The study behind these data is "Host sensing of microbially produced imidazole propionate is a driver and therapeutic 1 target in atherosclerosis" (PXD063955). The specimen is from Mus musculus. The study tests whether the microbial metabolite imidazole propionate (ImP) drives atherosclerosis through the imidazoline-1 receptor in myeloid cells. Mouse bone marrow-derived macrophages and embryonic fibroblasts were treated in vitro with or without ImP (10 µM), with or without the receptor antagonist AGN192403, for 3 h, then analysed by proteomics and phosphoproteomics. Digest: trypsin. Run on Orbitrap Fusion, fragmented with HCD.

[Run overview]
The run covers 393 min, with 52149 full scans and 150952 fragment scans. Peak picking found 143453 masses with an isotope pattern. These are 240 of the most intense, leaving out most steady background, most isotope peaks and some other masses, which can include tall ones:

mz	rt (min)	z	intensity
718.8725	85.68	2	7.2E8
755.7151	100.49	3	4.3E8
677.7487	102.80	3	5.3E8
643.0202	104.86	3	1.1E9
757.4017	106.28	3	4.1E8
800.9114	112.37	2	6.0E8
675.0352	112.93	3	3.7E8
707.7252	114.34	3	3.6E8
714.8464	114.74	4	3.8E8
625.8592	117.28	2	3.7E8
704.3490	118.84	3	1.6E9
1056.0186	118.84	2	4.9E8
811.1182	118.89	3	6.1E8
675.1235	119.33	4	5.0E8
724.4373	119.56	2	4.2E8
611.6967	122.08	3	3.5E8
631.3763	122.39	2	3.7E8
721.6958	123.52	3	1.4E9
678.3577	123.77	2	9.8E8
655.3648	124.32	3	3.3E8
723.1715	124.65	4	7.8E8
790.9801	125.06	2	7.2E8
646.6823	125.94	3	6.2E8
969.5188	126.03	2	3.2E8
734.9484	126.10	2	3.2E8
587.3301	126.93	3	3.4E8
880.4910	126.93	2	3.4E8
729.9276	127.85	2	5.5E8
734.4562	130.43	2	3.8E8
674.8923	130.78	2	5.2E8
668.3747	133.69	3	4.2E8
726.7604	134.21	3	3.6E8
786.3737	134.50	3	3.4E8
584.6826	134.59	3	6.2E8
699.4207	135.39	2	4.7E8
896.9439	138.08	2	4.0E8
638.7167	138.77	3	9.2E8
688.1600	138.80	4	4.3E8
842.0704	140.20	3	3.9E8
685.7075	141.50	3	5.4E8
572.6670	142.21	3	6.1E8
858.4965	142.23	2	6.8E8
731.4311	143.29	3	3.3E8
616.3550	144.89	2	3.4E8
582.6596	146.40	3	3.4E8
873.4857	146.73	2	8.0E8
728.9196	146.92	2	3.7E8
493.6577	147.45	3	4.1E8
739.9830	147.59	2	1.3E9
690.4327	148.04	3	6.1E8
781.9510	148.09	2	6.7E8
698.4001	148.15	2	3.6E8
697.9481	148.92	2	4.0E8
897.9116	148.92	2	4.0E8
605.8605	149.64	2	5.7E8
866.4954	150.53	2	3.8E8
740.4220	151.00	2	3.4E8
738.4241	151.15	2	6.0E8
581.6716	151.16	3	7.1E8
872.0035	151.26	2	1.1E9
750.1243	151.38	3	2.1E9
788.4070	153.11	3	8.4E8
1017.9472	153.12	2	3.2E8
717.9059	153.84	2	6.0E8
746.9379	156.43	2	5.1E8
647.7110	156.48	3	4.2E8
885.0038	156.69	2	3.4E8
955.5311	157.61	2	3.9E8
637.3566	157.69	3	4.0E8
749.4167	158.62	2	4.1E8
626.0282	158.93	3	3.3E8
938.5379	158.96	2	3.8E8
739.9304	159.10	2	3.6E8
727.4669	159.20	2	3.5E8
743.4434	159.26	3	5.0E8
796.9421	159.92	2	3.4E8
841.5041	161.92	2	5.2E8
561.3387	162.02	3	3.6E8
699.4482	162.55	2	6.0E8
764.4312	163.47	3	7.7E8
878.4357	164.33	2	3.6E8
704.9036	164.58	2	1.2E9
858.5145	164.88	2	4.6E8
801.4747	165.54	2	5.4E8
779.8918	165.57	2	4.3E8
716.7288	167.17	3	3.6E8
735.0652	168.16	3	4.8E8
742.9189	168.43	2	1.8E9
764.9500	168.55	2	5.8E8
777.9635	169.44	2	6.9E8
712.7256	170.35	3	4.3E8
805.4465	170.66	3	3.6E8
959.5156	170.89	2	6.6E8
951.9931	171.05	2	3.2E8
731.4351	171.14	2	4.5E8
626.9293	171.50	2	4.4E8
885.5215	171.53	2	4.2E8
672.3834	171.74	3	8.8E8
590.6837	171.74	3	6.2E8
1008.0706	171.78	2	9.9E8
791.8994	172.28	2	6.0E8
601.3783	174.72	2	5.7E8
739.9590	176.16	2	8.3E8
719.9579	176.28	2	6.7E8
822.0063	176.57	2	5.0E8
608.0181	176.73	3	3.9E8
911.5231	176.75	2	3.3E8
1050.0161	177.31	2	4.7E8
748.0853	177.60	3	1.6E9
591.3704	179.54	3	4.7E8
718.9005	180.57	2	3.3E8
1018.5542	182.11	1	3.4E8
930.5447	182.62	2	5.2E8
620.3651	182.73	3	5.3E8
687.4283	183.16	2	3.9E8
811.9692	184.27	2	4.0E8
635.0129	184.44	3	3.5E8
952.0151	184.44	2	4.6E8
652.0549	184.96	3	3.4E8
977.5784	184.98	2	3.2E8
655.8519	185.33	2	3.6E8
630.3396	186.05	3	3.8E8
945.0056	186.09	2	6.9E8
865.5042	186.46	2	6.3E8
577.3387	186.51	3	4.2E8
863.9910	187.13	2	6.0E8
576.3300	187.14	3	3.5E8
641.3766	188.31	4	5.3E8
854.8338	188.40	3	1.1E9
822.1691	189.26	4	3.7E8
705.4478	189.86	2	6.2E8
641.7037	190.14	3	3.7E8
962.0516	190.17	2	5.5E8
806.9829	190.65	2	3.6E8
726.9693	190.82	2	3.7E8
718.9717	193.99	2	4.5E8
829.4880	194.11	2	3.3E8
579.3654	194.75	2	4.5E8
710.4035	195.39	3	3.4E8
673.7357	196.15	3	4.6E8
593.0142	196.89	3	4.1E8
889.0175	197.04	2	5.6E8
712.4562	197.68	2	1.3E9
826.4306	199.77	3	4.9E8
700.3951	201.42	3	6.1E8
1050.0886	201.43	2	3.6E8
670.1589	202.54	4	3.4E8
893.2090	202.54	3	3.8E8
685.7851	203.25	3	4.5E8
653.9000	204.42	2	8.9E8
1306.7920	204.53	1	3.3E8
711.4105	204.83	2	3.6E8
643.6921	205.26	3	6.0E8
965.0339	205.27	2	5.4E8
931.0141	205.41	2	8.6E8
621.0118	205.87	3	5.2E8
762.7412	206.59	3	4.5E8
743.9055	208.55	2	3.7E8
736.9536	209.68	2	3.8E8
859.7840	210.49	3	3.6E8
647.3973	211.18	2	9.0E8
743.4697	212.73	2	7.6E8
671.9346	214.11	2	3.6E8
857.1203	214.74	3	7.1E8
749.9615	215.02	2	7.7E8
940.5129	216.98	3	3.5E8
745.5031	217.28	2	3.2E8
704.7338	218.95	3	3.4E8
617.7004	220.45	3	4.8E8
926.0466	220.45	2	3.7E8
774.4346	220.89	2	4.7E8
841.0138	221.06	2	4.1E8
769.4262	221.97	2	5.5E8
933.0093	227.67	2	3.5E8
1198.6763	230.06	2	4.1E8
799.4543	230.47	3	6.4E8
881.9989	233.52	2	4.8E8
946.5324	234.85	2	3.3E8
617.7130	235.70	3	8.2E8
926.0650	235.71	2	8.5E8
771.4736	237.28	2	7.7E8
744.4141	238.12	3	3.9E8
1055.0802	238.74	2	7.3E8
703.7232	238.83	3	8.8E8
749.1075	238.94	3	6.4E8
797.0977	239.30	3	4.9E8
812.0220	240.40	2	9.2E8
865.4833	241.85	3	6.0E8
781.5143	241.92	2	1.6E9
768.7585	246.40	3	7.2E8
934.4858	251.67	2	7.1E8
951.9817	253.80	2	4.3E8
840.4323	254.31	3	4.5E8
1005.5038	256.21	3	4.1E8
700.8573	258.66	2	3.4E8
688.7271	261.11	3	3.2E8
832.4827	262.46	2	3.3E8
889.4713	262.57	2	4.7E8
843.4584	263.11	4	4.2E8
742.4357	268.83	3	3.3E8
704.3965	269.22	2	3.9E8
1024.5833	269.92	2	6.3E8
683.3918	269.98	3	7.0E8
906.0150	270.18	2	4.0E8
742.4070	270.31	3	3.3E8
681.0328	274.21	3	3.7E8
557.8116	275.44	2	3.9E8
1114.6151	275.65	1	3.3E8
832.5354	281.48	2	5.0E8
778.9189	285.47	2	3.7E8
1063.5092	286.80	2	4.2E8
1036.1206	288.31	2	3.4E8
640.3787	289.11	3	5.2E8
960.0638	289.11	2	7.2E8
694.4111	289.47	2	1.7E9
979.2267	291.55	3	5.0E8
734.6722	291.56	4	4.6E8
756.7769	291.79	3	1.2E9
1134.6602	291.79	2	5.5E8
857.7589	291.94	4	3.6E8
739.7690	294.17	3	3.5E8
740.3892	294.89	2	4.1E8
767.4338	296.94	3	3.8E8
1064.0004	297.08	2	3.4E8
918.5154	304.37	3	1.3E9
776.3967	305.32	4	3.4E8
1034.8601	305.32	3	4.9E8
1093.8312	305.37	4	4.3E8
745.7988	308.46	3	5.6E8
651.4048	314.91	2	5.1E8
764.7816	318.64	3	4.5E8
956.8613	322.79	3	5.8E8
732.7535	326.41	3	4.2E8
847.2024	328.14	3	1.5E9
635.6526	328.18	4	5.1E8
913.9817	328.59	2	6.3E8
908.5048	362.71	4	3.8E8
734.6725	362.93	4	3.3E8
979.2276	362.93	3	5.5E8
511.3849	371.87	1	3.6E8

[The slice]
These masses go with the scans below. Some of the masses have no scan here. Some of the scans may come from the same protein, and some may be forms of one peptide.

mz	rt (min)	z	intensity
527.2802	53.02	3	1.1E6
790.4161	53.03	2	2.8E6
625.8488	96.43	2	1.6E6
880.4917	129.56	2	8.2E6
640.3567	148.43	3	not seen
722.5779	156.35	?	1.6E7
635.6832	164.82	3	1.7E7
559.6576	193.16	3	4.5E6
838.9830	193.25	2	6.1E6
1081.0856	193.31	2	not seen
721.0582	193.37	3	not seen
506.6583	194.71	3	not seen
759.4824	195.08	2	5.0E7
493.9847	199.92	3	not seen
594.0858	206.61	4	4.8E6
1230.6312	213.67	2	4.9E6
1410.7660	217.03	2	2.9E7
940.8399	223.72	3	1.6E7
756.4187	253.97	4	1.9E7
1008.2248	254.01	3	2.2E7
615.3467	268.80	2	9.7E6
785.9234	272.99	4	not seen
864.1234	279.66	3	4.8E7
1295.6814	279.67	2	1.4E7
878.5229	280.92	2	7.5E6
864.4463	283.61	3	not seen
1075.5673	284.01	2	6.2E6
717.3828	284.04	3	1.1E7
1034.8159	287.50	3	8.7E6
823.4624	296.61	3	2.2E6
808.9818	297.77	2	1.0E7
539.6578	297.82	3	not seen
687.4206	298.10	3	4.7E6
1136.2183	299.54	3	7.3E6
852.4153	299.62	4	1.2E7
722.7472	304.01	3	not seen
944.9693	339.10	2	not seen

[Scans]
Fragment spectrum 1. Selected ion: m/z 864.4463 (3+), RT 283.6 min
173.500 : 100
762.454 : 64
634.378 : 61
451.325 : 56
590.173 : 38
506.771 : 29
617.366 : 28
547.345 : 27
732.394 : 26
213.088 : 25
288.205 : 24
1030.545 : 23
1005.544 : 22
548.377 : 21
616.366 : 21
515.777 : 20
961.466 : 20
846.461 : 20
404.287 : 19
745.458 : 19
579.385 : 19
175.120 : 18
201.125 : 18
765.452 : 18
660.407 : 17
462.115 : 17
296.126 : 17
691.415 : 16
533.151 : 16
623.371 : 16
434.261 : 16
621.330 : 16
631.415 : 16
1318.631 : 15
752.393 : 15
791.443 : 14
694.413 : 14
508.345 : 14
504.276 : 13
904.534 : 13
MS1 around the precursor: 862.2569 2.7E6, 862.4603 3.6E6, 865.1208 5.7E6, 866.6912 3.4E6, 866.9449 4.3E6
Hits:
#1 (tmtpro)-EISPDTTLLDLQNN(deam)DISELR | moderate, 80%
#2 (tmtpro)-EISPDTTLLDLQN(deam)NDISELR | very weak, 15%
Localization is not certain.
Fragments explained for the first candidate:
| m/z | ion |
|---|---|
| 175.12 | y1 |
| 288.21 | y2 |
| 434.26 | b1 |
| 504.28 | y4 |
| 547.35 | b2 |
| 616.37 | b3-H2O |
| 617.37 | y5 |
| 634.38 | b3 |
| 732.39 | y6 |
| 846.46 | b5 |
| 961.47 | y8 |
| 1030.55 | b7-H2O |

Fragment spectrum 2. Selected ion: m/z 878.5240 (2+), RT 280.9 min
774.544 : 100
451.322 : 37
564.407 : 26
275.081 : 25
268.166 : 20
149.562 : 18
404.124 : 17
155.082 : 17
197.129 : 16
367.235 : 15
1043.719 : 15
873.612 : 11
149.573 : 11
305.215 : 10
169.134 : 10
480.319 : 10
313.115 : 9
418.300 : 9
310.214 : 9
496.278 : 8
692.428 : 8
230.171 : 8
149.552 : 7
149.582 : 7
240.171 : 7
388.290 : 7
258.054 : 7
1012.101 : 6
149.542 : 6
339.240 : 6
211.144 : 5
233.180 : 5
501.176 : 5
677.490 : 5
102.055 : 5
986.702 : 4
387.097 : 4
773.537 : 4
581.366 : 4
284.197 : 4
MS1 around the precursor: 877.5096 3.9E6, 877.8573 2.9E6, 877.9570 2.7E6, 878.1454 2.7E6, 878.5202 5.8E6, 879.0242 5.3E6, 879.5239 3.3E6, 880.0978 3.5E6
Hits:
#1 NC(cam)EPVIGLVPILK(tmtpro) | very strong, 99%
Peaks accounted for:
| m/z | ion |
|---|---|
| 102.06 | E immonium |
| 169.13 | PV-CO internal |
| 197.13 | PV internal |
| 211.14 | PI internal |
| 258.05 | b2-NH3 |
| 275.08 | b2 |
| 284.20 | IGL internal |
| 305.22 | cleaved tag |
| 310.21 | PVI internal |
| 367.24 | PVIG internal |
| 387.10 | b3-NH3 |
| 404.12 | b3 |
| 451.32 | y1 |
| 480.32 | PVIGL internal |
| 501.18 | b4 |
| 564.41 | y2 |
| 677.49 | y3 |
| 774.54 | y4 |
| 873.61 | y5 |
| 986.70 | y6 |
| 1043.72 | y7 |

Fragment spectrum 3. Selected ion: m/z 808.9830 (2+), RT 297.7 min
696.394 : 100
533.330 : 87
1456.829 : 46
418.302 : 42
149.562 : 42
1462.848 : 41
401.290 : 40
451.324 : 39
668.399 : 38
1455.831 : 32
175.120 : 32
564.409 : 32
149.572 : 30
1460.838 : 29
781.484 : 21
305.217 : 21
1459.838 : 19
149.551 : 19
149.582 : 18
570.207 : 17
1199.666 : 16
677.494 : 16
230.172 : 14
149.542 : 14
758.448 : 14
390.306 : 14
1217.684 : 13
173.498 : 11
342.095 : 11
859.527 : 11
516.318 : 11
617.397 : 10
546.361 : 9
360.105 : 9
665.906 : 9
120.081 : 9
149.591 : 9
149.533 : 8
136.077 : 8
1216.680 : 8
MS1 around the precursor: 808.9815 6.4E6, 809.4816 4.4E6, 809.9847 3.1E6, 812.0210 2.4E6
Hits:
#1 (tmtpro)-IQAIELEDLLR | very strong, 99%
Peaks accounted for:
| m/z | ion |
|---|---|
| 175.12 | y1 |
| 305.22 | cleaved tag |
| 390.31 | a1 |
| 401.29 | y3 |
| 418.30 | b1 |
| 516.32 | y4 |
| 546.36 | b2 |
| 617.40 | b3 |
| 758.45 | y6 |
| 859.53 | b5 |
| 1199.67 | y10 |
| 1216.68 | b8 |

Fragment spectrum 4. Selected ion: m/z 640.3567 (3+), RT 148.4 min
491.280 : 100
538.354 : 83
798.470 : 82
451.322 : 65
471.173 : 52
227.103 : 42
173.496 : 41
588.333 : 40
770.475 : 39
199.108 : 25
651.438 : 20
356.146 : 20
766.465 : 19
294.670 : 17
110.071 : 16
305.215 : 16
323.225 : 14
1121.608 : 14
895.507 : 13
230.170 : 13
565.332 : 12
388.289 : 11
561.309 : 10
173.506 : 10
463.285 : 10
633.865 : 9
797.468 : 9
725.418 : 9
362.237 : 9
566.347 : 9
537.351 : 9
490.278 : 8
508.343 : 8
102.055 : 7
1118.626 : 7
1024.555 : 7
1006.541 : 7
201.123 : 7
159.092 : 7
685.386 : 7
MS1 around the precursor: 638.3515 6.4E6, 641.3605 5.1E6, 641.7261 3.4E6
Hits:
#1 (tmtpro)-GEPPLPEEDLSK(tmtpro) | very strong, 99%
Peaks accounted for:
| m/z | ion |
|---|---|
| 102.06 | E immonium |
| 199.11 | EP-CO internal |
| 201.12 | LS internal |
| 227.10 | EP internal |
| 305.22 | cleaved tag |
| 356.15 | PEE internal |
| 362.24 | b1 |
| 451.32 | y1 |
| 463.29 | a2 |
| 471.17 | PEED internal |
| 491.28 | b2 |
| 538.35 | y2 |
| 561.31 | y7(2+) |
| 588.33 | b3 |
| 651.44 | y3 |
| 685.39 | b4 |
| 766.47 | y4 |
| 770.48 | a5 |
| 798.47 | b5 |
| 1121.61 | y7 |

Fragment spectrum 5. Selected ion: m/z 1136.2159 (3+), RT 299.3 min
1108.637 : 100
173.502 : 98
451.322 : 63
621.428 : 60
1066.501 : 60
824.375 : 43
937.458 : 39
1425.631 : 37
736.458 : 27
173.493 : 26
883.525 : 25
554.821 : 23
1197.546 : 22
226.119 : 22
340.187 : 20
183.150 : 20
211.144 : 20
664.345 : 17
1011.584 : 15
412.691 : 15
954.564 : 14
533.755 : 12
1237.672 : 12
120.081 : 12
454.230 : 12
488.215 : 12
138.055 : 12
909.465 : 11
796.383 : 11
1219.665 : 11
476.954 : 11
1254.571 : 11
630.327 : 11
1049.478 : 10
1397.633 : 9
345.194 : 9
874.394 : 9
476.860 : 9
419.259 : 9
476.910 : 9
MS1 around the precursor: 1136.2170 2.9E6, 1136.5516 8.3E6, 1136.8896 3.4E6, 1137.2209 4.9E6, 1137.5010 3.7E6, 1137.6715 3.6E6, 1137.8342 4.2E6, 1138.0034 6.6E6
Hits:
#1 (tmtpro)-NMNC(cam)IEMGGNPLENSGFEPGAFDGLK(tmtpro) | very strong, 99%
Peaks accounted for:
| m/z | ion |
|---|---|
| 120.08 | F immonium |
| 183.15 | PL-CO internal |
| 211.14 | PL internal |
| 226.12 | PGA internal |
| 340.19 | PLE internal |
| 419.26 | b1 |
| 451.32 | y1 |
| 454.23 | NPLE internal |
| 488.22 | PGAFD internal |
| 554.82 | y8(2+) |
| 621.43 | y3 |
| 664.35 | b3 |
| 736.46 | y4 |
| 796.38 | a4 |
| 824.38 | b4 |
| 883.53 | y5 |
| 909.47 | a5 |
| 937.46 | b5 |
| 954.56 | y6 |
| 1011.58 | y7 |
| 1049.48 | b6-NH3 |
| 1066.50 | b6 |
| 1108.64 | y8 |
| 1197.55 | b7 |
| 1219.67 | y9-H2O |
| 1237.67 | y9 |
| 1254.57 | b8 |
| 1397.63 | a10 |
| 1425.63 | b10 |

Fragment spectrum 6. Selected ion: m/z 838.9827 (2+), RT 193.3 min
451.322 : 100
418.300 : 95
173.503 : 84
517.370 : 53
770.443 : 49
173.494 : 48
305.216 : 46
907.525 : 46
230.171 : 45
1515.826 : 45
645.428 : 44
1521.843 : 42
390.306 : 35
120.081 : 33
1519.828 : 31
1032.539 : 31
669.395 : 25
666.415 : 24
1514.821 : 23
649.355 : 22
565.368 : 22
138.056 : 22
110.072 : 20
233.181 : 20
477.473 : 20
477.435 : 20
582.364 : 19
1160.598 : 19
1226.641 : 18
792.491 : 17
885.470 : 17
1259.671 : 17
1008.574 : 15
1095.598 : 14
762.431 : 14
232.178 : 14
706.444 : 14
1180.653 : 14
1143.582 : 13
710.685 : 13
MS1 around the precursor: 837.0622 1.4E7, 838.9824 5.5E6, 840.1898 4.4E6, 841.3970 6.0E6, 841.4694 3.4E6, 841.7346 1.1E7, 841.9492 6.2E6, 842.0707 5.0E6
Hits:
#1 (tmtpro)-LVQFDTSMK(tmtpro) | very strong, 99%
Peaks accounted for:
| m/z | ion |
|---|---|
| 120.08 | F immonium |
| 305.22 | cleaved tag |
| 390.31 | a1 |
| 418.30 | b1 |
| 451.32 | y1 |
| 517.37 | b2 |
| 582.36 | y2 |
| 645.43 | b3 |
| 669.40 | y3 |
| 770.44 | y4 |
| 792.49 | b4 |
| 885.47 | y5 |
| 907.53 | b5 |
| 1008.57 | b6 |
| 1032.54 | y6 |
| 1095.60 | b7 |
| 1143.58 | y7-NH3 |
| 1160.60 | y7 |
| 1226.64 | b8 |
| 1259.67 | y8 |

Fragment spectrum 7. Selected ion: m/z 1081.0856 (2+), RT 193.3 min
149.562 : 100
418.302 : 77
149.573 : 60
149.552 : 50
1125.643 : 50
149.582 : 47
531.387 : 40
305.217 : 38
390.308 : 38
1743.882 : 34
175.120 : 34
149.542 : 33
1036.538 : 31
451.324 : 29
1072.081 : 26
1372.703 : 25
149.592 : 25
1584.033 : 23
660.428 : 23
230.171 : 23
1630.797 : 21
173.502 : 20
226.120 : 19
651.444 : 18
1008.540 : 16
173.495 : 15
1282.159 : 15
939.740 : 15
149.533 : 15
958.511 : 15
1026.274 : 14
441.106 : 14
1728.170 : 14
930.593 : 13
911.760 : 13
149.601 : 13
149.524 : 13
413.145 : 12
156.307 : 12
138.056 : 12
Hits:
#1 (tmtpro)-LIEESC(cam)PQLANSVQIR | strong, 90%
Peaks accounted for:
| m/z | ion |
|---|---|
| 175.12 | y1 |
| 305.22 | cleaved tag |
| 390.31 | a1 |
| 418.30 | b1 |
| 531.39 | b2 |
| 660.43 | b3 |
| 1008.54 | a6 |
| 1036.54 | b6 |
| 1072.08 | prec-H2O(2+) |
| 1125.64 | y10 |
| 1372.70 | y12 |
| 1630.80 | y14 |
| 1743.88 | y15 |

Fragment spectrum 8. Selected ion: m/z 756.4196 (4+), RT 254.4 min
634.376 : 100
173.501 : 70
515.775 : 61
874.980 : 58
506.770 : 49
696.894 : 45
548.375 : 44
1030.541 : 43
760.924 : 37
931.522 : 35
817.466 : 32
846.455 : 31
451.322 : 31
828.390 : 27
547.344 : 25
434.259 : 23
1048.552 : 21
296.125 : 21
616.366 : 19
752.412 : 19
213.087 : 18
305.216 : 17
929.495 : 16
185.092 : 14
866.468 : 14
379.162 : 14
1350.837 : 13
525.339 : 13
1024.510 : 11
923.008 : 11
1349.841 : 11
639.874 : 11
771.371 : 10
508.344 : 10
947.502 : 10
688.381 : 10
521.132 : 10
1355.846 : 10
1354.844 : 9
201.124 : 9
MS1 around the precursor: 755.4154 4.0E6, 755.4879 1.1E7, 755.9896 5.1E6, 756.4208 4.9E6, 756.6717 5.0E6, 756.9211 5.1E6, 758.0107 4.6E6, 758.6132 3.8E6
Hits:
#1 (tmtpro)-EISPDTTLLDLQNNDISELRK(tmtpro) | very strong, 99%
Peaks accounted for:
| m/z | ion |
|---|---|
| 185.09 | SP internal |
| 201.12 | IS internal |
| 213.09 | PD internal |
| 305.22 | cleaved tag |
| 434.26 | b1 |
| 451.32 | y1 |
| 525.34 | y6(2+) |
| 547.34 | b2 |
| 616.37 | b3-H2O |
| 634.38 | b3 |
| 639.87 | y8(2+) |
| 688.38 | y9-NH3(2+) |
| 696.89 | y9(2+) |
| 752.41 | y10-NH3(2+) |
| 760.92 | y10(2+) |
| 817.47 | y11(2+) |
| 846.46 | b5 |
| 866.47 | y12-NH3(2+) |
| 874.98 | y12(2+) |
| 923.01 | y13-NH3(2+) |
| 929.50 | b6-H2O |
| 931.52 | y13(2+) |
| 947.50 | b6 |
| 1030.54 | b7-H2O |
| 1048.55 | b7 |

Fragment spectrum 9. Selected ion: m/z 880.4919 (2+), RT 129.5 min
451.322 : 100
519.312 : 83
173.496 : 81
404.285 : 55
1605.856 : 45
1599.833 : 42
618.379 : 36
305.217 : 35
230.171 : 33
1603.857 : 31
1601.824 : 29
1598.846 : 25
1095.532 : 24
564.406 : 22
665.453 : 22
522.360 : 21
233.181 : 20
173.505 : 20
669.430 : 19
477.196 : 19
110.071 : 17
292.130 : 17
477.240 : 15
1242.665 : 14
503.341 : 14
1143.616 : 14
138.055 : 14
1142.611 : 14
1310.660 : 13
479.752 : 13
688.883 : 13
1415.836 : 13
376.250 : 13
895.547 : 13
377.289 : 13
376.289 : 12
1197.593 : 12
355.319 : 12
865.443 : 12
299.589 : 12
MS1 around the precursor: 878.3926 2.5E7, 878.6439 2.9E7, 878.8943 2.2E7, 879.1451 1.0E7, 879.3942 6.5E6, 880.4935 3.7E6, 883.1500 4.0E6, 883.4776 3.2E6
Hits:
#1 (tmtpro)-VDVC(cam)STETLK(tmtpro) | very strong, 99%
Peaks accounted for:
| m/z | ion |
|---|---|
| 305.22 | cleaved tag |
| 376.29 | a1 |
| 404.29 | b1 |
| 451.32 | y1 |
| 519.31 | b2 |
| 564.41 | y2 |
| 618.38 | b3 |
| 665.45 | y3 |
| 865.44 | b5 |
| 895.55 | y5 |
| 1095.53 | b7 |
| 1142.61 | y7 |
| 1143.62 | y7+i |

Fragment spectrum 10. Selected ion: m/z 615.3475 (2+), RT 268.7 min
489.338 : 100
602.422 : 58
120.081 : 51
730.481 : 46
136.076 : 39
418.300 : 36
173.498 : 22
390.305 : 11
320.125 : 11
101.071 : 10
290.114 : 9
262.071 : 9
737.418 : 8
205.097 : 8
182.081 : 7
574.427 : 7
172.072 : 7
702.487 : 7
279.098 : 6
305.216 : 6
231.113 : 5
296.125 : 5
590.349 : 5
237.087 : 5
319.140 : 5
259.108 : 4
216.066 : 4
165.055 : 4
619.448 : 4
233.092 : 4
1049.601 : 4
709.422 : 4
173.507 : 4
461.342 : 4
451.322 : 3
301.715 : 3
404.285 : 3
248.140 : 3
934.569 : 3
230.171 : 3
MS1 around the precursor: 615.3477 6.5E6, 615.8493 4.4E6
Hits:
#1 (tmtpro)-LAIQFGNY | very strong, 99%
Peaks accounted for:
| m/z | ion |
|---|---|
| 101.07 | Q immonium |
| 120.08 | F immonium |
| 136.08 | Y immonium |
| 172.07 | GN internal |
| 182.08 | y1 |
| 205.10 | FG internal |
| 279.10 | y2-NH3 |
| 296.13 | y2 |
| 305.22 | cleaved tag |
| 319.14 | FGN internal |
| 390.31 | a1 |
| 418.30 | b1 |
| 461.34 | a2 |
| 489.34 | b2 |
| 574.43 | a3 |
| 602.42 | b3 |
| 702.49 | a4 |
| 730.48 | b4 |
| 934.57 | b6 |

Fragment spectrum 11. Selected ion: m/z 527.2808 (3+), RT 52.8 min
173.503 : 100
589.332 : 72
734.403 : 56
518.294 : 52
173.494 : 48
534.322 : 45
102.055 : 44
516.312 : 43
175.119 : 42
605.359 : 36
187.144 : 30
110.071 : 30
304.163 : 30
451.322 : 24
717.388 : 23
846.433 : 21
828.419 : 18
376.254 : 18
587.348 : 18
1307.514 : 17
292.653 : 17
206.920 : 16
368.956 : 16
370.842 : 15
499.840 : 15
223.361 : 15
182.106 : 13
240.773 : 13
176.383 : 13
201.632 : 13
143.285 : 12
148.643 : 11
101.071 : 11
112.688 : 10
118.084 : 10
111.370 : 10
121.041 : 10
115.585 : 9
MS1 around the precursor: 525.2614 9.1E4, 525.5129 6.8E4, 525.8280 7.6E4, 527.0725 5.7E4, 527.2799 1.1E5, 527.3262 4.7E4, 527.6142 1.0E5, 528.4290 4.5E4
Hits:
#1 (tmtpro)-AASAEEQATIER | very strong, 99%
Peaks accounted for:
| m/z | ion |
|---|---|
| 101.07 | Q immonium |
| 102.06 | E immonium |
| 175.12 | y1 |
| 304.16 | y2 |
| 376.25 | b1 |
| 516.31 | b3-H2O |
| 518.29 | y4 |
| 534.32 | b3 |
| 587.35 | b4-H2O |
| 589.33 | y5 |
| 605.36 | b4 |
| 717.39 | y6 |
| 734.40 | b5 |
| 828.42 | y7-H2O |
| 846.43 | y7 |

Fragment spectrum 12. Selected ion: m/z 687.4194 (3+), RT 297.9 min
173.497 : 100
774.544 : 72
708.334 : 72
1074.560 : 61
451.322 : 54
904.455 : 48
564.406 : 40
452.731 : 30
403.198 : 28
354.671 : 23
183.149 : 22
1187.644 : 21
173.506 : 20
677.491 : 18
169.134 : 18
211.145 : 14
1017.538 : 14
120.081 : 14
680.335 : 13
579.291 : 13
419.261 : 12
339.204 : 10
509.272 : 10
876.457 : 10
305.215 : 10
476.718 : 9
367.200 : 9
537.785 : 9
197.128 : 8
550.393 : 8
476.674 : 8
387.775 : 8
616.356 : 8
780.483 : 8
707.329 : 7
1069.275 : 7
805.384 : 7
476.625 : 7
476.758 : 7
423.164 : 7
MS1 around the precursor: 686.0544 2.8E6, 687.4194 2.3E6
Relative to scan 2, the neutral mass is about 304.20 Da heavier. The peaks in common include that scan's y1, y2, y3 and y4. Shifted by that mass: scan 2's b2 to 579.29, b3 to 708.33, b4 to 805.38.
Hits:
#1 (tmtpro)-NC(cam)EPVIGLVPILK(tmtpro) | very strong, 99%
Peaks accounted for:
| m/z | ion |
|---|---|
| 169.13 | PV-CO internal |
| 183.15 | PI-CO internal |
| 197.13 | PV internal |
| 211.15 | PI internal |
| 305.22 | cleaved tag |
| 387.78 | y4(2+) |
| 419.26 | b1 |
| 451.32 | y1 |
| 564.41 | y2 |
| 579.29 | b2 |
| 677.49 | y3 |
| 680.34 | a3 |
| 708.33 | b3 |
| 774.54 | y4 |
| 805.38 | b4 |
| 876.46 | a5 |
| 904.46 | b5 |
| 1017.54 | b6 |
| 1074.56 | b7 |
| 1187.64 | b8 |

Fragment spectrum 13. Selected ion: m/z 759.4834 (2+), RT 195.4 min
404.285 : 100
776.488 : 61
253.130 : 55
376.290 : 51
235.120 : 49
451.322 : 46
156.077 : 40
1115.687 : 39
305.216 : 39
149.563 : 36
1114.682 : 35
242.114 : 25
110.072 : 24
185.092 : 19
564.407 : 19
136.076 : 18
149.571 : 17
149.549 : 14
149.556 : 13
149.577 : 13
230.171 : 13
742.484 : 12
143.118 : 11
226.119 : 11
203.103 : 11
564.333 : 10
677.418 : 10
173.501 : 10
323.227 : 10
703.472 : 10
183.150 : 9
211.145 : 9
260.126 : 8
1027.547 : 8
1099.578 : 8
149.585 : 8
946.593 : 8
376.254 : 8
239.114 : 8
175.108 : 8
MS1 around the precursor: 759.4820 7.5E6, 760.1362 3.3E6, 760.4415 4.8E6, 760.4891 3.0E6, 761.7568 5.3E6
Hits:
#1 (tmtpro)-VPAGLPDLK(tmtpro) | very strong, 99%
Peaks accounted for:
| m/z | ion |
|---|---|
| 226.12 | PAG internal |
| 305.22 | cleaved tag |
| 376.29 | a1 |
| 404.29 | b1 |
| 451.32 | y1 |
| 564.41 | y2 |
| 742.48 | b5 |
| 776.49 | y4 |
| 946.59 | y6 |
| 1114.68 | y8 |
| 1115.69 | y8+i |

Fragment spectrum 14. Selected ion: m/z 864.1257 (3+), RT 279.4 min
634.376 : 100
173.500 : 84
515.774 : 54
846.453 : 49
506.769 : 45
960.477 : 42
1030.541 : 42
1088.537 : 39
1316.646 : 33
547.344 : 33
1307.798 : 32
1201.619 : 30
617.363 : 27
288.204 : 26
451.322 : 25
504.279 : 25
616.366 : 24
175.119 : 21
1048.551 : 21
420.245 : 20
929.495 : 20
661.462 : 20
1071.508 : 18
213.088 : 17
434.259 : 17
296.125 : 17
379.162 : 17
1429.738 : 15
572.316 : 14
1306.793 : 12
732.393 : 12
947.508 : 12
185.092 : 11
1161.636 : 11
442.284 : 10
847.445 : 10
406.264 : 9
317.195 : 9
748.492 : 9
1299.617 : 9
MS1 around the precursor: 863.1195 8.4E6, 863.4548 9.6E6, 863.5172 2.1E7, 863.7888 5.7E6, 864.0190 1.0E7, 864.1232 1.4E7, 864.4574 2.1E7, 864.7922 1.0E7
Against scan 8, this peptide measures about 432.29 Da lighter. Shared peaks include scan 8's b1, b2, b3, b5, b6 and b7.
Hits:
#1 (tmtpro)-EISPDTTLLDLQNNDISELR | very strong, 99%
Peaks accounted for:
| m/z | ion |
|---|---|
| 175.12 | y1 |
| 185.09 | SP internal |
| 213.09 | PD internal |
| 288.20 | y2 |
| 406.26 | a1 |
| 434.26 | b1 |
| 504.28 | y4 |
| 547.34 | b2 |
| 616.37 | b3-H2O |
| 617.36 | y5 |
| 634.38 | b3 |
| 732.39 | y6 |
| 846.45 | b5 |
| 929.50 | b6-H2O |
| 947.51 | b6 |
| 960.48 | y8 |
| 1030.54 | b7-H2O |
| 1048.55 | b7 |
| 1071.51 | y9-NH3 |
| 1088.54 | y9 |
| 1161.64 | b8 |
| 1201.62 | y10 |
| 1299.62 | y11-NH3 |
| 1316.65 | y11 |
| 1429.74 | y12 |

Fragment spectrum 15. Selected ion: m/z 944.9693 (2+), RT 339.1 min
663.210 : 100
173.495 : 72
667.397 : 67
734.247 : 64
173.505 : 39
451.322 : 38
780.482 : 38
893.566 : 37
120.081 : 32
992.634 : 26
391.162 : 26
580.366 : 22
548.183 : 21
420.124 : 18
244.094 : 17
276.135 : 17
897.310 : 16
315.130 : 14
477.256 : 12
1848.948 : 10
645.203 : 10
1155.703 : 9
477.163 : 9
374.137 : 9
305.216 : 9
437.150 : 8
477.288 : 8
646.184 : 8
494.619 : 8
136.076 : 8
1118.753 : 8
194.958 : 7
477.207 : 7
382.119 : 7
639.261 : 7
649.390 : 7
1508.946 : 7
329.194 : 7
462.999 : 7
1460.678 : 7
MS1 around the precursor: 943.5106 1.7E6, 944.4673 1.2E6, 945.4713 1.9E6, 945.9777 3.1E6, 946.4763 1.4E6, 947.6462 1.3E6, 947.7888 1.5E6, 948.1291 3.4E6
Hits: no peptide assigned

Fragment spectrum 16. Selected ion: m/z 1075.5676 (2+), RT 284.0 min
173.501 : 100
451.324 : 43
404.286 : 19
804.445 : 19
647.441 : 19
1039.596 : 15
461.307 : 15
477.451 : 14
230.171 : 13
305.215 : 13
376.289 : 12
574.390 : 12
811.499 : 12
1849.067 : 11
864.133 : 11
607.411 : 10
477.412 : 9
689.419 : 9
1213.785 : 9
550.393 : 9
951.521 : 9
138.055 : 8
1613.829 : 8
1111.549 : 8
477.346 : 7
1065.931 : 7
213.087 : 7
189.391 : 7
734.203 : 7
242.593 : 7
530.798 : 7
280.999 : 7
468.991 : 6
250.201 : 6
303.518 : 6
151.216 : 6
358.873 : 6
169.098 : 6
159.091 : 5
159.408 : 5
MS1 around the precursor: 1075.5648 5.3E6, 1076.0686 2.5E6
Hits:
#1 (tmtpro)-VGIN(deam)DFC(cam)PMGFGVK(tmtpro) | very strong, 99%
Peaks accounted for:
| m/z | ion |
|---|---|
| 305.22 | cleaved tag |
| 376.29 | a1 |
| 404.29 | b1 |
| 451.32 | y1 |
| 461.31 | b2 |
| 550.39 | y2 |
| 574.39 | b3 |
| 607.41 | y3 |
| 689.42 | b4 |
| 804.45 | b5 |
| 811.50 | y5 |
| 951.52 | b6 |
| 1039.60 | y7 |
| 1111.55 | b7 |

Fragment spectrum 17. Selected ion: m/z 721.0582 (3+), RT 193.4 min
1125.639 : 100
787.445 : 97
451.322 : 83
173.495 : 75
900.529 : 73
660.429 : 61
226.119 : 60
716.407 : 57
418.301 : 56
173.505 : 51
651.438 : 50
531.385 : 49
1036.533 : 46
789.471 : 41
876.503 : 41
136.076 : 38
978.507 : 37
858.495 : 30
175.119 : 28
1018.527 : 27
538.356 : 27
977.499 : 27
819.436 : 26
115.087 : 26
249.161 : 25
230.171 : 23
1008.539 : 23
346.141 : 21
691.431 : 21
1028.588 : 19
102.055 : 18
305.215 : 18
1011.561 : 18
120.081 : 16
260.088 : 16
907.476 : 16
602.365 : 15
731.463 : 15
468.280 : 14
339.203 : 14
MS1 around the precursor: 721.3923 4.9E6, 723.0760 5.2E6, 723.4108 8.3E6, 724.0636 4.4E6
The same neutral mass as scan 7, in a different charge state and at about the same time. Shared peaks include that scan's b1, b2, b3, b6, y1 and y10.
Hits:
#1 (tmtpro)-LIEESC(cam)PQLANSVQIR | very strong, 99%
Peaks accounted for:
| m/z | ion |
|---|---|
| 102.06 | E immonium |
| 175.12 | y1 |
| 226.12 | PQ internal |
| 305.22 | cleaved tag |
| 339.20 | PQL internal |
| 418.30 | b1 |
| 531.39 | b2 |
| 602.37 | y5 |
| 660.43 | b3 |
| 716.41 | y6 |
| 787.45 | y7 |
| 789.47 | b4 |
| 858.50 | b5-H2O |
| 876.50 | b5 |
| 900.53 | y8 |
| 1008.54 | a6 |
| 1011.56 | y9-NH3 |
| 1018.53 | b6-H2O |
| 1028.59 | y9 |
| 1036.53 | b6 |
| 1125.64 | y10 |

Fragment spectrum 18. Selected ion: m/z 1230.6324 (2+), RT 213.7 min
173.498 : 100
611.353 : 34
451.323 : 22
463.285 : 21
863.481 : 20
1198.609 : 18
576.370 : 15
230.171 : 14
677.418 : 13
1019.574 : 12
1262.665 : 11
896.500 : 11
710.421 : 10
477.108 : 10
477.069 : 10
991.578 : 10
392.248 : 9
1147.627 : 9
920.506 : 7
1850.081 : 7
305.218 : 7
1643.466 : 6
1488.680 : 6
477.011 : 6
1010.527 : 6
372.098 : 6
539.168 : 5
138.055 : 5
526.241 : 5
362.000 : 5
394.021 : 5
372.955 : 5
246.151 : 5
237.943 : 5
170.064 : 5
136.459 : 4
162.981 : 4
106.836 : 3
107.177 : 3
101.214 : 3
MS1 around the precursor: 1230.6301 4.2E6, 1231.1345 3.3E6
Hits:
#1 (tmtpro)-SALTGEGVQDGMNWVC(cam)K(tmtpro) | very strong, 99%
Peaks accounted for:
| m/z | ion |
|---|---|
| 305.22 | cleaved tag |
| 392.25 | b1 |
| 451.32 | y1 |
| 463.29 | b2 |
| 576.37 | b3 |
| 611.35 | y2 |
| 677.42 | b4 |
| 710.42 | y3 |
| 863.48 | b6 |
| 896.50 | y4 |
| 920.51 | b7 |
| 991.58 | a8 |
| 1019.57 | b8 |
| 1147.63 | b9 |
| 1198.61 | y7 |
| 1262.67 | b10 |

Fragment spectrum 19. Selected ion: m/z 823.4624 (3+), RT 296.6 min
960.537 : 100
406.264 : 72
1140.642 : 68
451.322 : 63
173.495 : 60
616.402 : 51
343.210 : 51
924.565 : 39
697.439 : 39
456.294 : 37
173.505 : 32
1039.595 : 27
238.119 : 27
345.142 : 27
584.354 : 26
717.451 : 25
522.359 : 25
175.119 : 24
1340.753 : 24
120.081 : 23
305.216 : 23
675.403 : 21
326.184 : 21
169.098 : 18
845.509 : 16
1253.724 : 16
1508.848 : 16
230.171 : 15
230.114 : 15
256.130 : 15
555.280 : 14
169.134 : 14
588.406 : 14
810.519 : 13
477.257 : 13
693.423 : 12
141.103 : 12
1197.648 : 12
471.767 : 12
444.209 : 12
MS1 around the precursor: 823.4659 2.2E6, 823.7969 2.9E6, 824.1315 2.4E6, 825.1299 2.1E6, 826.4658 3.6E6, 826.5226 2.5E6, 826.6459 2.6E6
Hits:
#1 (tmtpro)-TPLTQDPASITDNLLQLPAR | very strong, 99%
Peaks accounted for:
| m/z | ion |
|---|---|
| 141.10 | PA-CO internal |
| 169.10 | PA internal |
| 175.12 | y1 |
| 230.11 | TQ internal |
| 238.12 | PAS-H2O internal |
| 256.13 | PAS internal |
| 305.22 | cleaved tag |
| 326.18 | y3-NH3 |
| 343.21 | y3 |
| 345.14 | TQD internal |
| 406.26 | b1 |
| 444.21 | ITDN internal |
| 456.29 | y4 |
| 555.28 | PLTQD internal |
| 584.35 | y5 |
| 588.41 | a3 |
| 616.40 | b3 |
| 697.44 | y6 |
| 717.45 | b4 |
| 810.52 | y7 |
| 845.51 | b5 |
| 924.57 | y8 |
| 960.54 | b6 |
| 1039.60 | y9 |
| 1140.64 | y10 |
| 1197.65 | b9-H2O |
| 1253.72 | y11 |
| 1340.75 | y12 |
| 1508.85 | y14 |

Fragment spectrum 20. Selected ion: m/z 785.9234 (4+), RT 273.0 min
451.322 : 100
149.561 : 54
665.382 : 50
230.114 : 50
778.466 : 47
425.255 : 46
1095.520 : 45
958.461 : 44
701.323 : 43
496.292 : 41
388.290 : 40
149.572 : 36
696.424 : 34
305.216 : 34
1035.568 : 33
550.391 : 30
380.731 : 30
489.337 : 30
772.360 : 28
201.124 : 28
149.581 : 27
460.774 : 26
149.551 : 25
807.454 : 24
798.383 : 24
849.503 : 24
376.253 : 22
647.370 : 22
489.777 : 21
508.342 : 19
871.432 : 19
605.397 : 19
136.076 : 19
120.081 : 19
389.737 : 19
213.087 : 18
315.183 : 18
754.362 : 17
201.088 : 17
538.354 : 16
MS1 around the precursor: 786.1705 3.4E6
Hits:
#1 (tmtpro)-TATSLAEGLSLVVSPDSIHSVAPENEGR | strong, 90%
Peaks accounted for:
| m/z | ion |
|---|---|
| 305.22 | cleaved tag |
| 647.37 | b4-H2O |
| 665.38 | b4 |
| 701.32 | y6 |
| 754.36 | y14(2+) |
| 772.36 | y7 |
| 778.47 | b5 |
| 849.50 | b6 |
| 871.43 | y8 |
| 958.46 | y9 |
| 1035.57 | b8 |
| 1095.52 | y10 |

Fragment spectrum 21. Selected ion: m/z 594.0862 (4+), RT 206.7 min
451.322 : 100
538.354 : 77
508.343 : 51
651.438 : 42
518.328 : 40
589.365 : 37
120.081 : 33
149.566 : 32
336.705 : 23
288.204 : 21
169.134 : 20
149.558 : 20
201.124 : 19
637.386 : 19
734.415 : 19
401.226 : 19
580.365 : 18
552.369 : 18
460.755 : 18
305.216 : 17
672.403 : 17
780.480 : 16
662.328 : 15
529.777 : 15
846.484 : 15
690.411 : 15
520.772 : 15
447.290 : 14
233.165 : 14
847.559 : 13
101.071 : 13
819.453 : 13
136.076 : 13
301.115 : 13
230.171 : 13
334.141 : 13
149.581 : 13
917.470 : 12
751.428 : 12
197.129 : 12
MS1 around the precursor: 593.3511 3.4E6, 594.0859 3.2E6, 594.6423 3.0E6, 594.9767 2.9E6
Hits:
#1 (tmtpro)-AAAATETSSVFADPVISK(tmtpro) | very strong, 99%
Peaks accounted for:
| m/z | ion |
|---|---|
| 120.08 | F immonium |
| 169.13 | PV-CO internal |
| 197.13 | PV internal |
| 201.12 | IS internal |
| 305.22 | cleaved tag |
| 334.14 | FAD internal |
| 447.29 | b2 |
| 451.32 | y1 |
| 518.33 | b3 |
| 538.35 | y2 |
| 589.37 | b4 |
| 651.44 | y3 |
| 672.40 | b5-H2O |
| 690.41 | b5 |
| 819.45 | b6 |
| 847.56 | y5 |

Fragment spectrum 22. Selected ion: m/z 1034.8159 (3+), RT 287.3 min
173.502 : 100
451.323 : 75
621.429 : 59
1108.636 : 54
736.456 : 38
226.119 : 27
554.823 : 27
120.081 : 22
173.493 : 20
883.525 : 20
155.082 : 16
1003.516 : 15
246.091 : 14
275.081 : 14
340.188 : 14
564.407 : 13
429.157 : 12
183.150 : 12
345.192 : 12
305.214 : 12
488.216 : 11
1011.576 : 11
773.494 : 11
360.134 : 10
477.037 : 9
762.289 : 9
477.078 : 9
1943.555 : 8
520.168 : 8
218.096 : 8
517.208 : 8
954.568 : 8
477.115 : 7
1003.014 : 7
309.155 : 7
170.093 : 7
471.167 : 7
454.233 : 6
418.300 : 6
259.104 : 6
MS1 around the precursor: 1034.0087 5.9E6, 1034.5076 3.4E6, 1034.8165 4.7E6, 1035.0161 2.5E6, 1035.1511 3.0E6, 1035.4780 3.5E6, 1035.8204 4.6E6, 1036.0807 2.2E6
Against scan 5, the neutral mass is about 304.20 Da lighter. Recurring here: scan 5's y1, y3, y4, y5, y6, y7, y8 and y8(2+). Moved by the same mass: scan 5's b4 to 520.17, b6 to 762.29.
Hits:
#1 NMNC(cam)IEMGGNPLENSGFEPGAFDGLK(tmtpro) | strong, 90%
Peaks accounted for:
| m/z | ion |
|---|---|
| 120.08 | F immonium |
| 155.08 | PG internal |
| 218.10 | a2 |
| 226.12 | PGA internal |
| 246.09 | b2 |
| 259.10 | NSG internal |
| 275.08 | NC(cam) internal |
| 305.21 | cleaved tag |
| 340.19 | PLE internal |
| 360.13 | b3 |
| 451.32 | y1 |
| 454.23 | NPLE internal |
| 488.22 | PGAFD internal |
| 517.21 | NC(cam)IE internal |
| 520.17 | b4 |
| 554.82 | y8(2+) |
| 564.41 | y2 |
| 621.43 | y3 |
| 736.46 | y4 |
| 762.29 | b6 |
| 883.53 | y5 |
| 954.57 | y6 |
| 1011.58 | y7 |
| 1108.64 | y8 |

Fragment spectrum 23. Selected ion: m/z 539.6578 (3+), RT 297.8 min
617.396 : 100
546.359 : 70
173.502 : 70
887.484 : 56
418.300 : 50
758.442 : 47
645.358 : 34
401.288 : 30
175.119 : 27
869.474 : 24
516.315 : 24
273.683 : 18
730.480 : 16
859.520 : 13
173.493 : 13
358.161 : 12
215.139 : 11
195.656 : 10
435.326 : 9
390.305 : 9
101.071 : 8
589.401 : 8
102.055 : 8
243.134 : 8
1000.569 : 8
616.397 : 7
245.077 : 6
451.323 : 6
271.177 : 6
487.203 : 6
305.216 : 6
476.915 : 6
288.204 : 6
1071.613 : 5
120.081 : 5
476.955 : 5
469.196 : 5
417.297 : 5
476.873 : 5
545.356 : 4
The same neutral mass as scan 3, at another charge and at about the same time. Shared peaks include that scan's b1, b2, b3, b5, y1, y3, y4 and y6.
Hits:
#1 (tmtpro)-IQAIELEDLLR | very strong, 99%
Peaks accounted for:
| m/z | ion |
|---|---|
| 101.07 | Q immonium |
| 102.06 | E immonium |
| 175.12 | y1 |
| 215.14 | IE-CO internal |
| 243.13 | IE internal |
| 245.08 | ED internal |
| 271.18 | y2-NH3 |
| 288.20 | y2 |
| 305.22 | cleaved tag |
| 358.16 | LED internal |
| 390.31 | a1 |
| 401.29 | y3 |
| 418.30 | b1 |
| 487.20 | ELED internal |
| 516.32 | y4 |
| 546.36 | b2 |
| 589.40 | a3 |
| 617.40 | b3 |
| 645.36 | y5 |
| 730.48 | b4 |
| 758.44 | y6 |
| 859.52 | b5 |
| 869.47 | y7-H2O |
| 887.48 | y7 |
| 1000.57 | y8 |
| 1071.61 | y9 |

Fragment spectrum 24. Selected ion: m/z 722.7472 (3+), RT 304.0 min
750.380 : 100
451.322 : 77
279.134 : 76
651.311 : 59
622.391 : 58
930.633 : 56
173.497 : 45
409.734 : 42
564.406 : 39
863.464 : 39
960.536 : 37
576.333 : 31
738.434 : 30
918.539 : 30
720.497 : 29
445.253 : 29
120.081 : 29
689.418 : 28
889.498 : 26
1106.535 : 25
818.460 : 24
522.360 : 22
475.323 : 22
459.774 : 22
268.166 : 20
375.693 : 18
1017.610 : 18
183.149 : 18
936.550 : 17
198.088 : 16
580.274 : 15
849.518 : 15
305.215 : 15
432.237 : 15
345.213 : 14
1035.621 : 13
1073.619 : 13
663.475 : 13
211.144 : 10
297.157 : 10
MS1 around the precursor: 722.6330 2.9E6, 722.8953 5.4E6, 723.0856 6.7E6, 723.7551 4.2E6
Hits:
#1 (tmtpro)-AEALEAAIQNLSEAK(tmtpro) | very strong, 99%
Peaks accounted for:
| m/z | ion |
|---|---|
| 305.22 | cleaved tag |
| 451.32 | y1 |
| 522.36 | y2 |
| 576.33 | b3 |
| 689.42 | b4 |
| 738.43 | y4 |
| 818.46 | b5 |
| 889.50 | b6 |
| 960.54 | b7 |
| 1073.62 | b8 |

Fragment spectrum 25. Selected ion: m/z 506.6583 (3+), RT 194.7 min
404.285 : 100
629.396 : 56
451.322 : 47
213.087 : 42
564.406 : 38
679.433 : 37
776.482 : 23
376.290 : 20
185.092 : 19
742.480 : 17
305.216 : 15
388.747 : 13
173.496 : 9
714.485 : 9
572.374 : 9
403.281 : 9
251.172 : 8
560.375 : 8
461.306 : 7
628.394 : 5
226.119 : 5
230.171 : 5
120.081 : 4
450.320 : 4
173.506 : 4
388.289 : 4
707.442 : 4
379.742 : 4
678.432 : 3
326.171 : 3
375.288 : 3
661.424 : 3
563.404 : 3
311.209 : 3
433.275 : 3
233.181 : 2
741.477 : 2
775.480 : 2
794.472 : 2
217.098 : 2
Same neutral mass as scan 13, at another charge. The peaks in common include that scan's b1, b5, y1, y2 and y4.
Hits:
#1 (tmtpro)-VPAGLPDLK(tmtpro) | very strong, 99%
Peaks accounted for:
| m/z | ion |
|---|---|
| 185.09 | PD-CO internal |
| 213.09 | PD internal |
| 226.12 | PAG internal |
| 305.22 | cleaved tag |
| 326.17 | LPD internal |
| 376.29 | a1 |
| 379.74 | y4-H2O(2+) |
| 388.75 | y4(2+) |
| 404.29 | b1 |
| 451.32 | y1 |
| 564.41 | y2 |
| 572.37 | b3 |
| 629.40 | b4 |
| 661.42 | y3-H2O |
| 679.43 | y3 |
| 714.49 | a5 |
| 742.48 | b5 |
| 776.48 | y4 |

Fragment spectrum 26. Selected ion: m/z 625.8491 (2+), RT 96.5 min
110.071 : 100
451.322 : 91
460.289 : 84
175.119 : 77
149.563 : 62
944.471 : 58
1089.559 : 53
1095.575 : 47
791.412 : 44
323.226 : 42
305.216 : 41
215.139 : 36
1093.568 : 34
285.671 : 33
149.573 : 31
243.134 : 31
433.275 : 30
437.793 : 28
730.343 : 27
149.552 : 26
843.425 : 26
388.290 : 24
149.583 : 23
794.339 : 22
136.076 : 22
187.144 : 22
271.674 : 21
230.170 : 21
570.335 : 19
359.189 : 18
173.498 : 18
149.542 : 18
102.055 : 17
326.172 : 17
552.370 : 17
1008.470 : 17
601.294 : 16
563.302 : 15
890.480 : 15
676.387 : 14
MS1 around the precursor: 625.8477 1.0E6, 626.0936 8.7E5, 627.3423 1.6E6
Hits:
#1 (tmtpro)-EELDVSVR | very strong, 99%
Peaks accounted for:
| m/z | ion |
|---|---|
| 102.06 | E immonium |
| 175.12 | y1 |
| 305.22 | cleaved tag |
| 460.29 | y4 |
| 563.30 | b2 |
| 676.39 | b3 |
| 791.41 | b4 |
| 890.48 | b5 |

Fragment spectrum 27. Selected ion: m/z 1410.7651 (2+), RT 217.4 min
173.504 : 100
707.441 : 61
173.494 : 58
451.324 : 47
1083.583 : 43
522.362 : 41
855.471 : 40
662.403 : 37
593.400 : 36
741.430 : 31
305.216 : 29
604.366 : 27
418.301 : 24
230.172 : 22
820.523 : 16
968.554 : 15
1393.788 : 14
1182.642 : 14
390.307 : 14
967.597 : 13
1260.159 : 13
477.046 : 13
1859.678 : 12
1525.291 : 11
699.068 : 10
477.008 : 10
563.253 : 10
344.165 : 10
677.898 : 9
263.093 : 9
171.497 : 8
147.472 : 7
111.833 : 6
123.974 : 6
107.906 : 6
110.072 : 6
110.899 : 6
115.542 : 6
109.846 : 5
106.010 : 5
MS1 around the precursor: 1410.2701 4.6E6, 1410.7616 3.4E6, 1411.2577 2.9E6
Hits:
#1 (tmtpro)-LGEHNIDVLEGNEQFINAAK(tmtpro) via the M+1 peak | strong, 90%
Peaks accounted for:
| m/z | ion |
|---|---|
| 110.07 | H immonium |
| 305.22 | cleaved tag |
| 390.31 | a1 |
| 418.30 | b1 |
| 451.32 | y1 |
| 522.36 | y2 |
| 593.40 | y3 |
| 604.37 | b3 |
| 707.44 | y4 |
| 741.43 | b4 |
| 820.52 | y5 |
| 855.47 | b5 |
| 967.60 | y6 |
| 968.55 | b6 |
| 1083.58 | b7 |
| 1182.64 | b8 |

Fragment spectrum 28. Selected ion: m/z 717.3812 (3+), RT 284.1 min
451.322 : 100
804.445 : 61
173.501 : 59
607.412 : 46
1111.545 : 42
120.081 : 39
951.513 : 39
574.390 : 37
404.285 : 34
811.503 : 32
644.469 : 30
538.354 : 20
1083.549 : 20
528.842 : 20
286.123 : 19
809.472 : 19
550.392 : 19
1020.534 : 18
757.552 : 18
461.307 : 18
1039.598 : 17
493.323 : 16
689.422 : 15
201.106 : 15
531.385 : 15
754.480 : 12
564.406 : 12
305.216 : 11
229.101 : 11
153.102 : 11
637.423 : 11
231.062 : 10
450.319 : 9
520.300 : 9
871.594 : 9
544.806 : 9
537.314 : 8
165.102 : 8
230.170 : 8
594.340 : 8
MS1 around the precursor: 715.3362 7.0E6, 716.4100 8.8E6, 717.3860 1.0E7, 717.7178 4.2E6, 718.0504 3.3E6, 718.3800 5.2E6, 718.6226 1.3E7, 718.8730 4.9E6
The same neutral mass as scan 16, in a different charge state and at about the same time. Shared peaks include that scan's b5, b6, b7, y1, y2, y3, y5 and y7.
Hits:
#1 (tmtpro)-VGIN(deam)DFC(cam)PMGFGVK(tmtpro) | very strong, 99%
Peaks accounted for:
| m/z | ion |
|---|---|
| 120.08 | F immonium |
| 201.11 | PM-CO internal |
| 229.10 | PM internal |
| 231.06 | N(deam)D internal |
| 286.12 | PMG internal |
| 305.22 | cleaved tag |
| 404.29 | b1 |
| 451.32 | y1 |
| 461.31 | b2 |
| 520.30 | y7(2+) |
| 550.39 | y2 |
| 574.39 | b3 |
| 607.41 | y3 |
| 689.42 | b4 |
| 754.48 | y4 |
| 804.45 | b5 |
| 811.50 | y5 |
| 951.51 | b6 |
| 1039.60 | y7 |
| 1083.55 | a7 |
| 1111.55 | b7 |

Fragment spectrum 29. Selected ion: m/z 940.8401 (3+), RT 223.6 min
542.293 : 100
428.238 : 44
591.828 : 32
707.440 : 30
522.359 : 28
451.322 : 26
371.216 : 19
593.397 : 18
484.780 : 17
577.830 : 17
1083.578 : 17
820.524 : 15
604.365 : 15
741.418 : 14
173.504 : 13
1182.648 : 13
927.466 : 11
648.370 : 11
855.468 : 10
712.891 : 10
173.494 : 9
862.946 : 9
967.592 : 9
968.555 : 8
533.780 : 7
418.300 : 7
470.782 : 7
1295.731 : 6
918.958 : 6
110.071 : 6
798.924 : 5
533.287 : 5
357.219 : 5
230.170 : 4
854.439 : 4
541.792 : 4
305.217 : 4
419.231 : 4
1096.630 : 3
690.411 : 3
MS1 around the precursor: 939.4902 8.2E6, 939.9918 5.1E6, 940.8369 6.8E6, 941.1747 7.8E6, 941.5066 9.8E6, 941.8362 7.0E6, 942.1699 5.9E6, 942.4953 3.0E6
Hits:
#1 (tmtpro)-LGEHNIDVLEGNEQFINAAK(tmtpro) via the M+1 peak | strong, 90%
Peaks accounted for:
| m/z | ion |
|---|---|
| 110.07 | H immonium |
| 305.22 | cleaved tag |
| 371.22 | b4(2+) |
| 418.30 | b1 |
| 419.23 | b5-H2O(2+) |
| 428.24 | b5(2+) |
| 451.32 | y1 |
| 484.78 | b6(2+) |
| 522.36 | y2 |
| 533.29 | b7-H2O(2+) |
| 533.78 | b7-NH3(2+) |
| 542.29 | b7(2+) |
| 591.83 | b8(2+) |
| 593.40 | y3 |
| 604.37 | b3 |
| 648.37 | b9(2+) |
| 690.41 | y4-NH3 |
| 707.44 | y4 |
| 712.89 | b10(2+) |
| 741.42 | b4 |
| 820.52 | y5 |
| 854.44 | b13-NH3(2+) |
| 855.47 | b5 |
| 862.95 | b13(2+) |
| 967.59 | y6 |
| 968.56 | b6 |
| 1083.58 | b7 |
| 1182.65 | b8 |
| 1295.73 | b9 |

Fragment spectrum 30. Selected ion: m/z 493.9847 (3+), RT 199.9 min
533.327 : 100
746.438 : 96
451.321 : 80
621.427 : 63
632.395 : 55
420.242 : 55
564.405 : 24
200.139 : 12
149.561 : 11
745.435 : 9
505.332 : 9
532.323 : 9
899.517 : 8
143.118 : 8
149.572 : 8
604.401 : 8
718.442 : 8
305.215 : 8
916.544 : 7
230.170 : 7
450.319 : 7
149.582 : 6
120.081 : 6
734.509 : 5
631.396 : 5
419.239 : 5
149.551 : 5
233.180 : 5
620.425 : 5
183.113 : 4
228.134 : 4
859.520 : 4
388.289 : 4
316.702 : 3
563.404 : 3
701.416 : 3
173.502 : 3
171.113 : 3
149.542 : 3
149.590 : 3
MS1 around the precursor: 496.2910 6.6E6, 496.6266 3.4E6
Hits:
#1 (tmtpro)-DLVNIGLK(tmtpro) | very strong, 99%
Peaks accounted for:
| m/z | ion |
|---|---|
| 143.12 | IG-CO internal |
| 171.11 | IG internal |
| 200.14 | NI-CO internal |
| 228.13 | NI internal |
| 305.22 | cleaved tag |
| 420.24 | b1 |
| 451.32 | y1 |
| 505.33 | a2 |
| 533.33 | b2 |
| 564.41 | y2 |
| 604.40 | a3 |
| 621.43 | y3 |
| 632.40 | b3 |
| 718.44 | a4 |
| 734.51 | y4 |
| 746.44 | b4 |
| 859.52 | b5 |
| 899.52 | b6-NH3 |
| 916.54 | b6 |

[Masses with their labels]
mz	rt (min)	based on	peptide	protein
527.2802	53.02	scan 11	(tmtpro)-AASAEEQATIER	Mrps7
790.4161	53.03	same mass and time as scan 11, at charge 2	(tmtpro)-AASAEEQATIER	Mrps7
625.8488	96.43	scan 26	(tmtpro)-EELDVSVR	Anapc5
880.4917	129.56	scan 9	(tmtpro)-VDVC(cam)STETLK(tmtpro)	Rprd2
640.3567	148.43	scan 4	(tmtpro)-GEPPLPEEDLSK(tmtpro)	Eif3h
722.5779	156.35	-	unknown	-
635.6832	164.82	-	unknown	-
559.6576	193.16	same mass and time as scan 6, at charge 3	(tmtpro)-LVQFDTSMK(tmtpro)	Mtarc2
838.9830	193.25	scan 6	(tmtpro)-LVQFDTSMK(tmtpro)	Mtarc2
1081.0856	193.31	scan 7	(tmtpro)-LIEESC(cam)PQLANSVQIR	Anapc5
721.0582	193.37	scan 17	(tmtpro)-LIEESC(cam)PQLANSVQIR	Anapc5
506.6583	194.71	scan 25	(tmtpro)-VPAGLPDLK(tmtpro)	Bgn
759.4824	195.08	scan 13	(tmtpro)-VPAGLPDLK(tmtpro)	Bgn
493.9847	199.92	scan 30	(tmtpro)-DLVNIGLK(tmtpro)	Tmem43
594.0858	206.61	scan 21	(tmtpro)-AAAATETSSVFADPVISK(tmtpro)	Mrps7
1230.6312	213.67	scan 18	(tmtpro)-SALTGEGVQDGMNWVC(cam)K(tmtpro)	Arl3
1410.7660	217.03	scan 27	(tmtpro)-LGEHNIDVLEGNEQFINAAK(tmtpro) via the M+1 peak	Trypsin (P00761) of Sus scrofa, a contaminant
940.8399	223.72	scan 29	(tmtpro)-LGEHNIDVLEGNEQFINAAK(tmtpro) via the M+1 peak	Trypsin (P00761) of Sus scrofa, a contaminant
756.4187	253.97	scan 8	(tmtpro)-EISPDTTLLDLQNNDISELRK(tmtpro)	Bgn
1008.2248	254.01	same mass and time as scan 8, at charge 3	(tmtpro)-EISPDTTLLDLQNNDISELRK(tmtpro)	Bgn
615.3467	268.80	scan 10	(tmtpro)-LAIQFGNY	Bgn
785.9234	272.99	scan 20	(tmtpro)-TATSLAEGLSLVVSPDSIHSVAPENEGR	Tmem43
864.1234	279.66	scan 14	(tmtpro)-EISPDTTLLDLQNNDISELR	Bgn
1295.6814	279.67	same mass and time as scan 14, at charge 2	(tmtpro)-EISPDTTLLDLQNNDISELR	Bgn
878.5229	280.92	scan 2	NC(cam)EPVIGLVPILK(tmtpro)	Mrps7
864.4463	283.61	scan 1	(tmtpro)-EISPDTTLLDLQNN(deam)DISELR (site uncertain)	Bgn
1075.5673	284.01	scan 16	(tmtpro)-VGIN(deam)DFC(cam)PMGFGVK(tmtpro)	Bgn
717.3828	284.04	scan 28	(tmtpro)-VGIN(deam)DFC(cam)PMGFGVK(tmtpro)	Bgn
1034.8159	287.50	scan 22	NMNC(cam)IEMGGNPLENSGFEPGAFDGLK(tmtpro)	Bgn
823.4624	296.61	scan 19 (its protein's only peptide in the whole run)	(tmtpro)-TPLTQDPASITDNLLQLPAR	Ess2 (rests on one peptide)
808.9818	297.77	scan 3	(tmtpro)-IQAIELEDLLR	Bgn
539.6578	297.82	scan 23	(tmtpro)-IQAIELEDLLR	Bgn
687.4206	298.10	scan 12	(tmtpro)-NC(cam)EPVIGLVPILK(tmtpro)	Mrps7
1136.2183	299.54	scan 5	(tmtpro)-NMNC(cam)IEMGGNPLENSGFEPGAFDGLK(tmtpro)	Bgn
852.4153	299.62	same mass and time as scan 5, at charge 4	(tmtpro)-NMNC(cam)IEMGGNPLENSGFEPGAFDGLK(tmtpro)	Bgn
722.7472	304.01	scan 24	(tmtpro)-AEALEAAIQNLSEAK(tmtpro)	Anapc5
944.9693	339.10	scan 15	unknown	-

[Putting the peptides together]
- Scans 1, 3, 5, 8, 10, 13, 14, 16, 22, 23, 25 and 28: 7 peptides of Biglycan (Bgn, P28653). These scans cover residues 88-108, 185-210, 242-252, 293-301, 316-329 and 360-367 of its 369 residues.
- Scans 2, 11, 12 and 21: 3 peptides of Small ribosomal subunit protein uS7m (Mrps7, Q80X85). These scans cover residues 76-93, 128-139 and 151-163 of its 242 residues.
- Scans 7, 17, 24 and 26: 3 peptides of Anaphase-promoting complex subunit 5 (Anapc5, Q8BTZ4). These scans cover residues 69-84, 175-182 and 669-683 of its 740 residues.
- Scans 20 and 30: 2 peptides of Transmembrane protein 43 (Tmem43, Q9DBS1). These scans cover residues 60-87 and 342-349 of its 400 residues.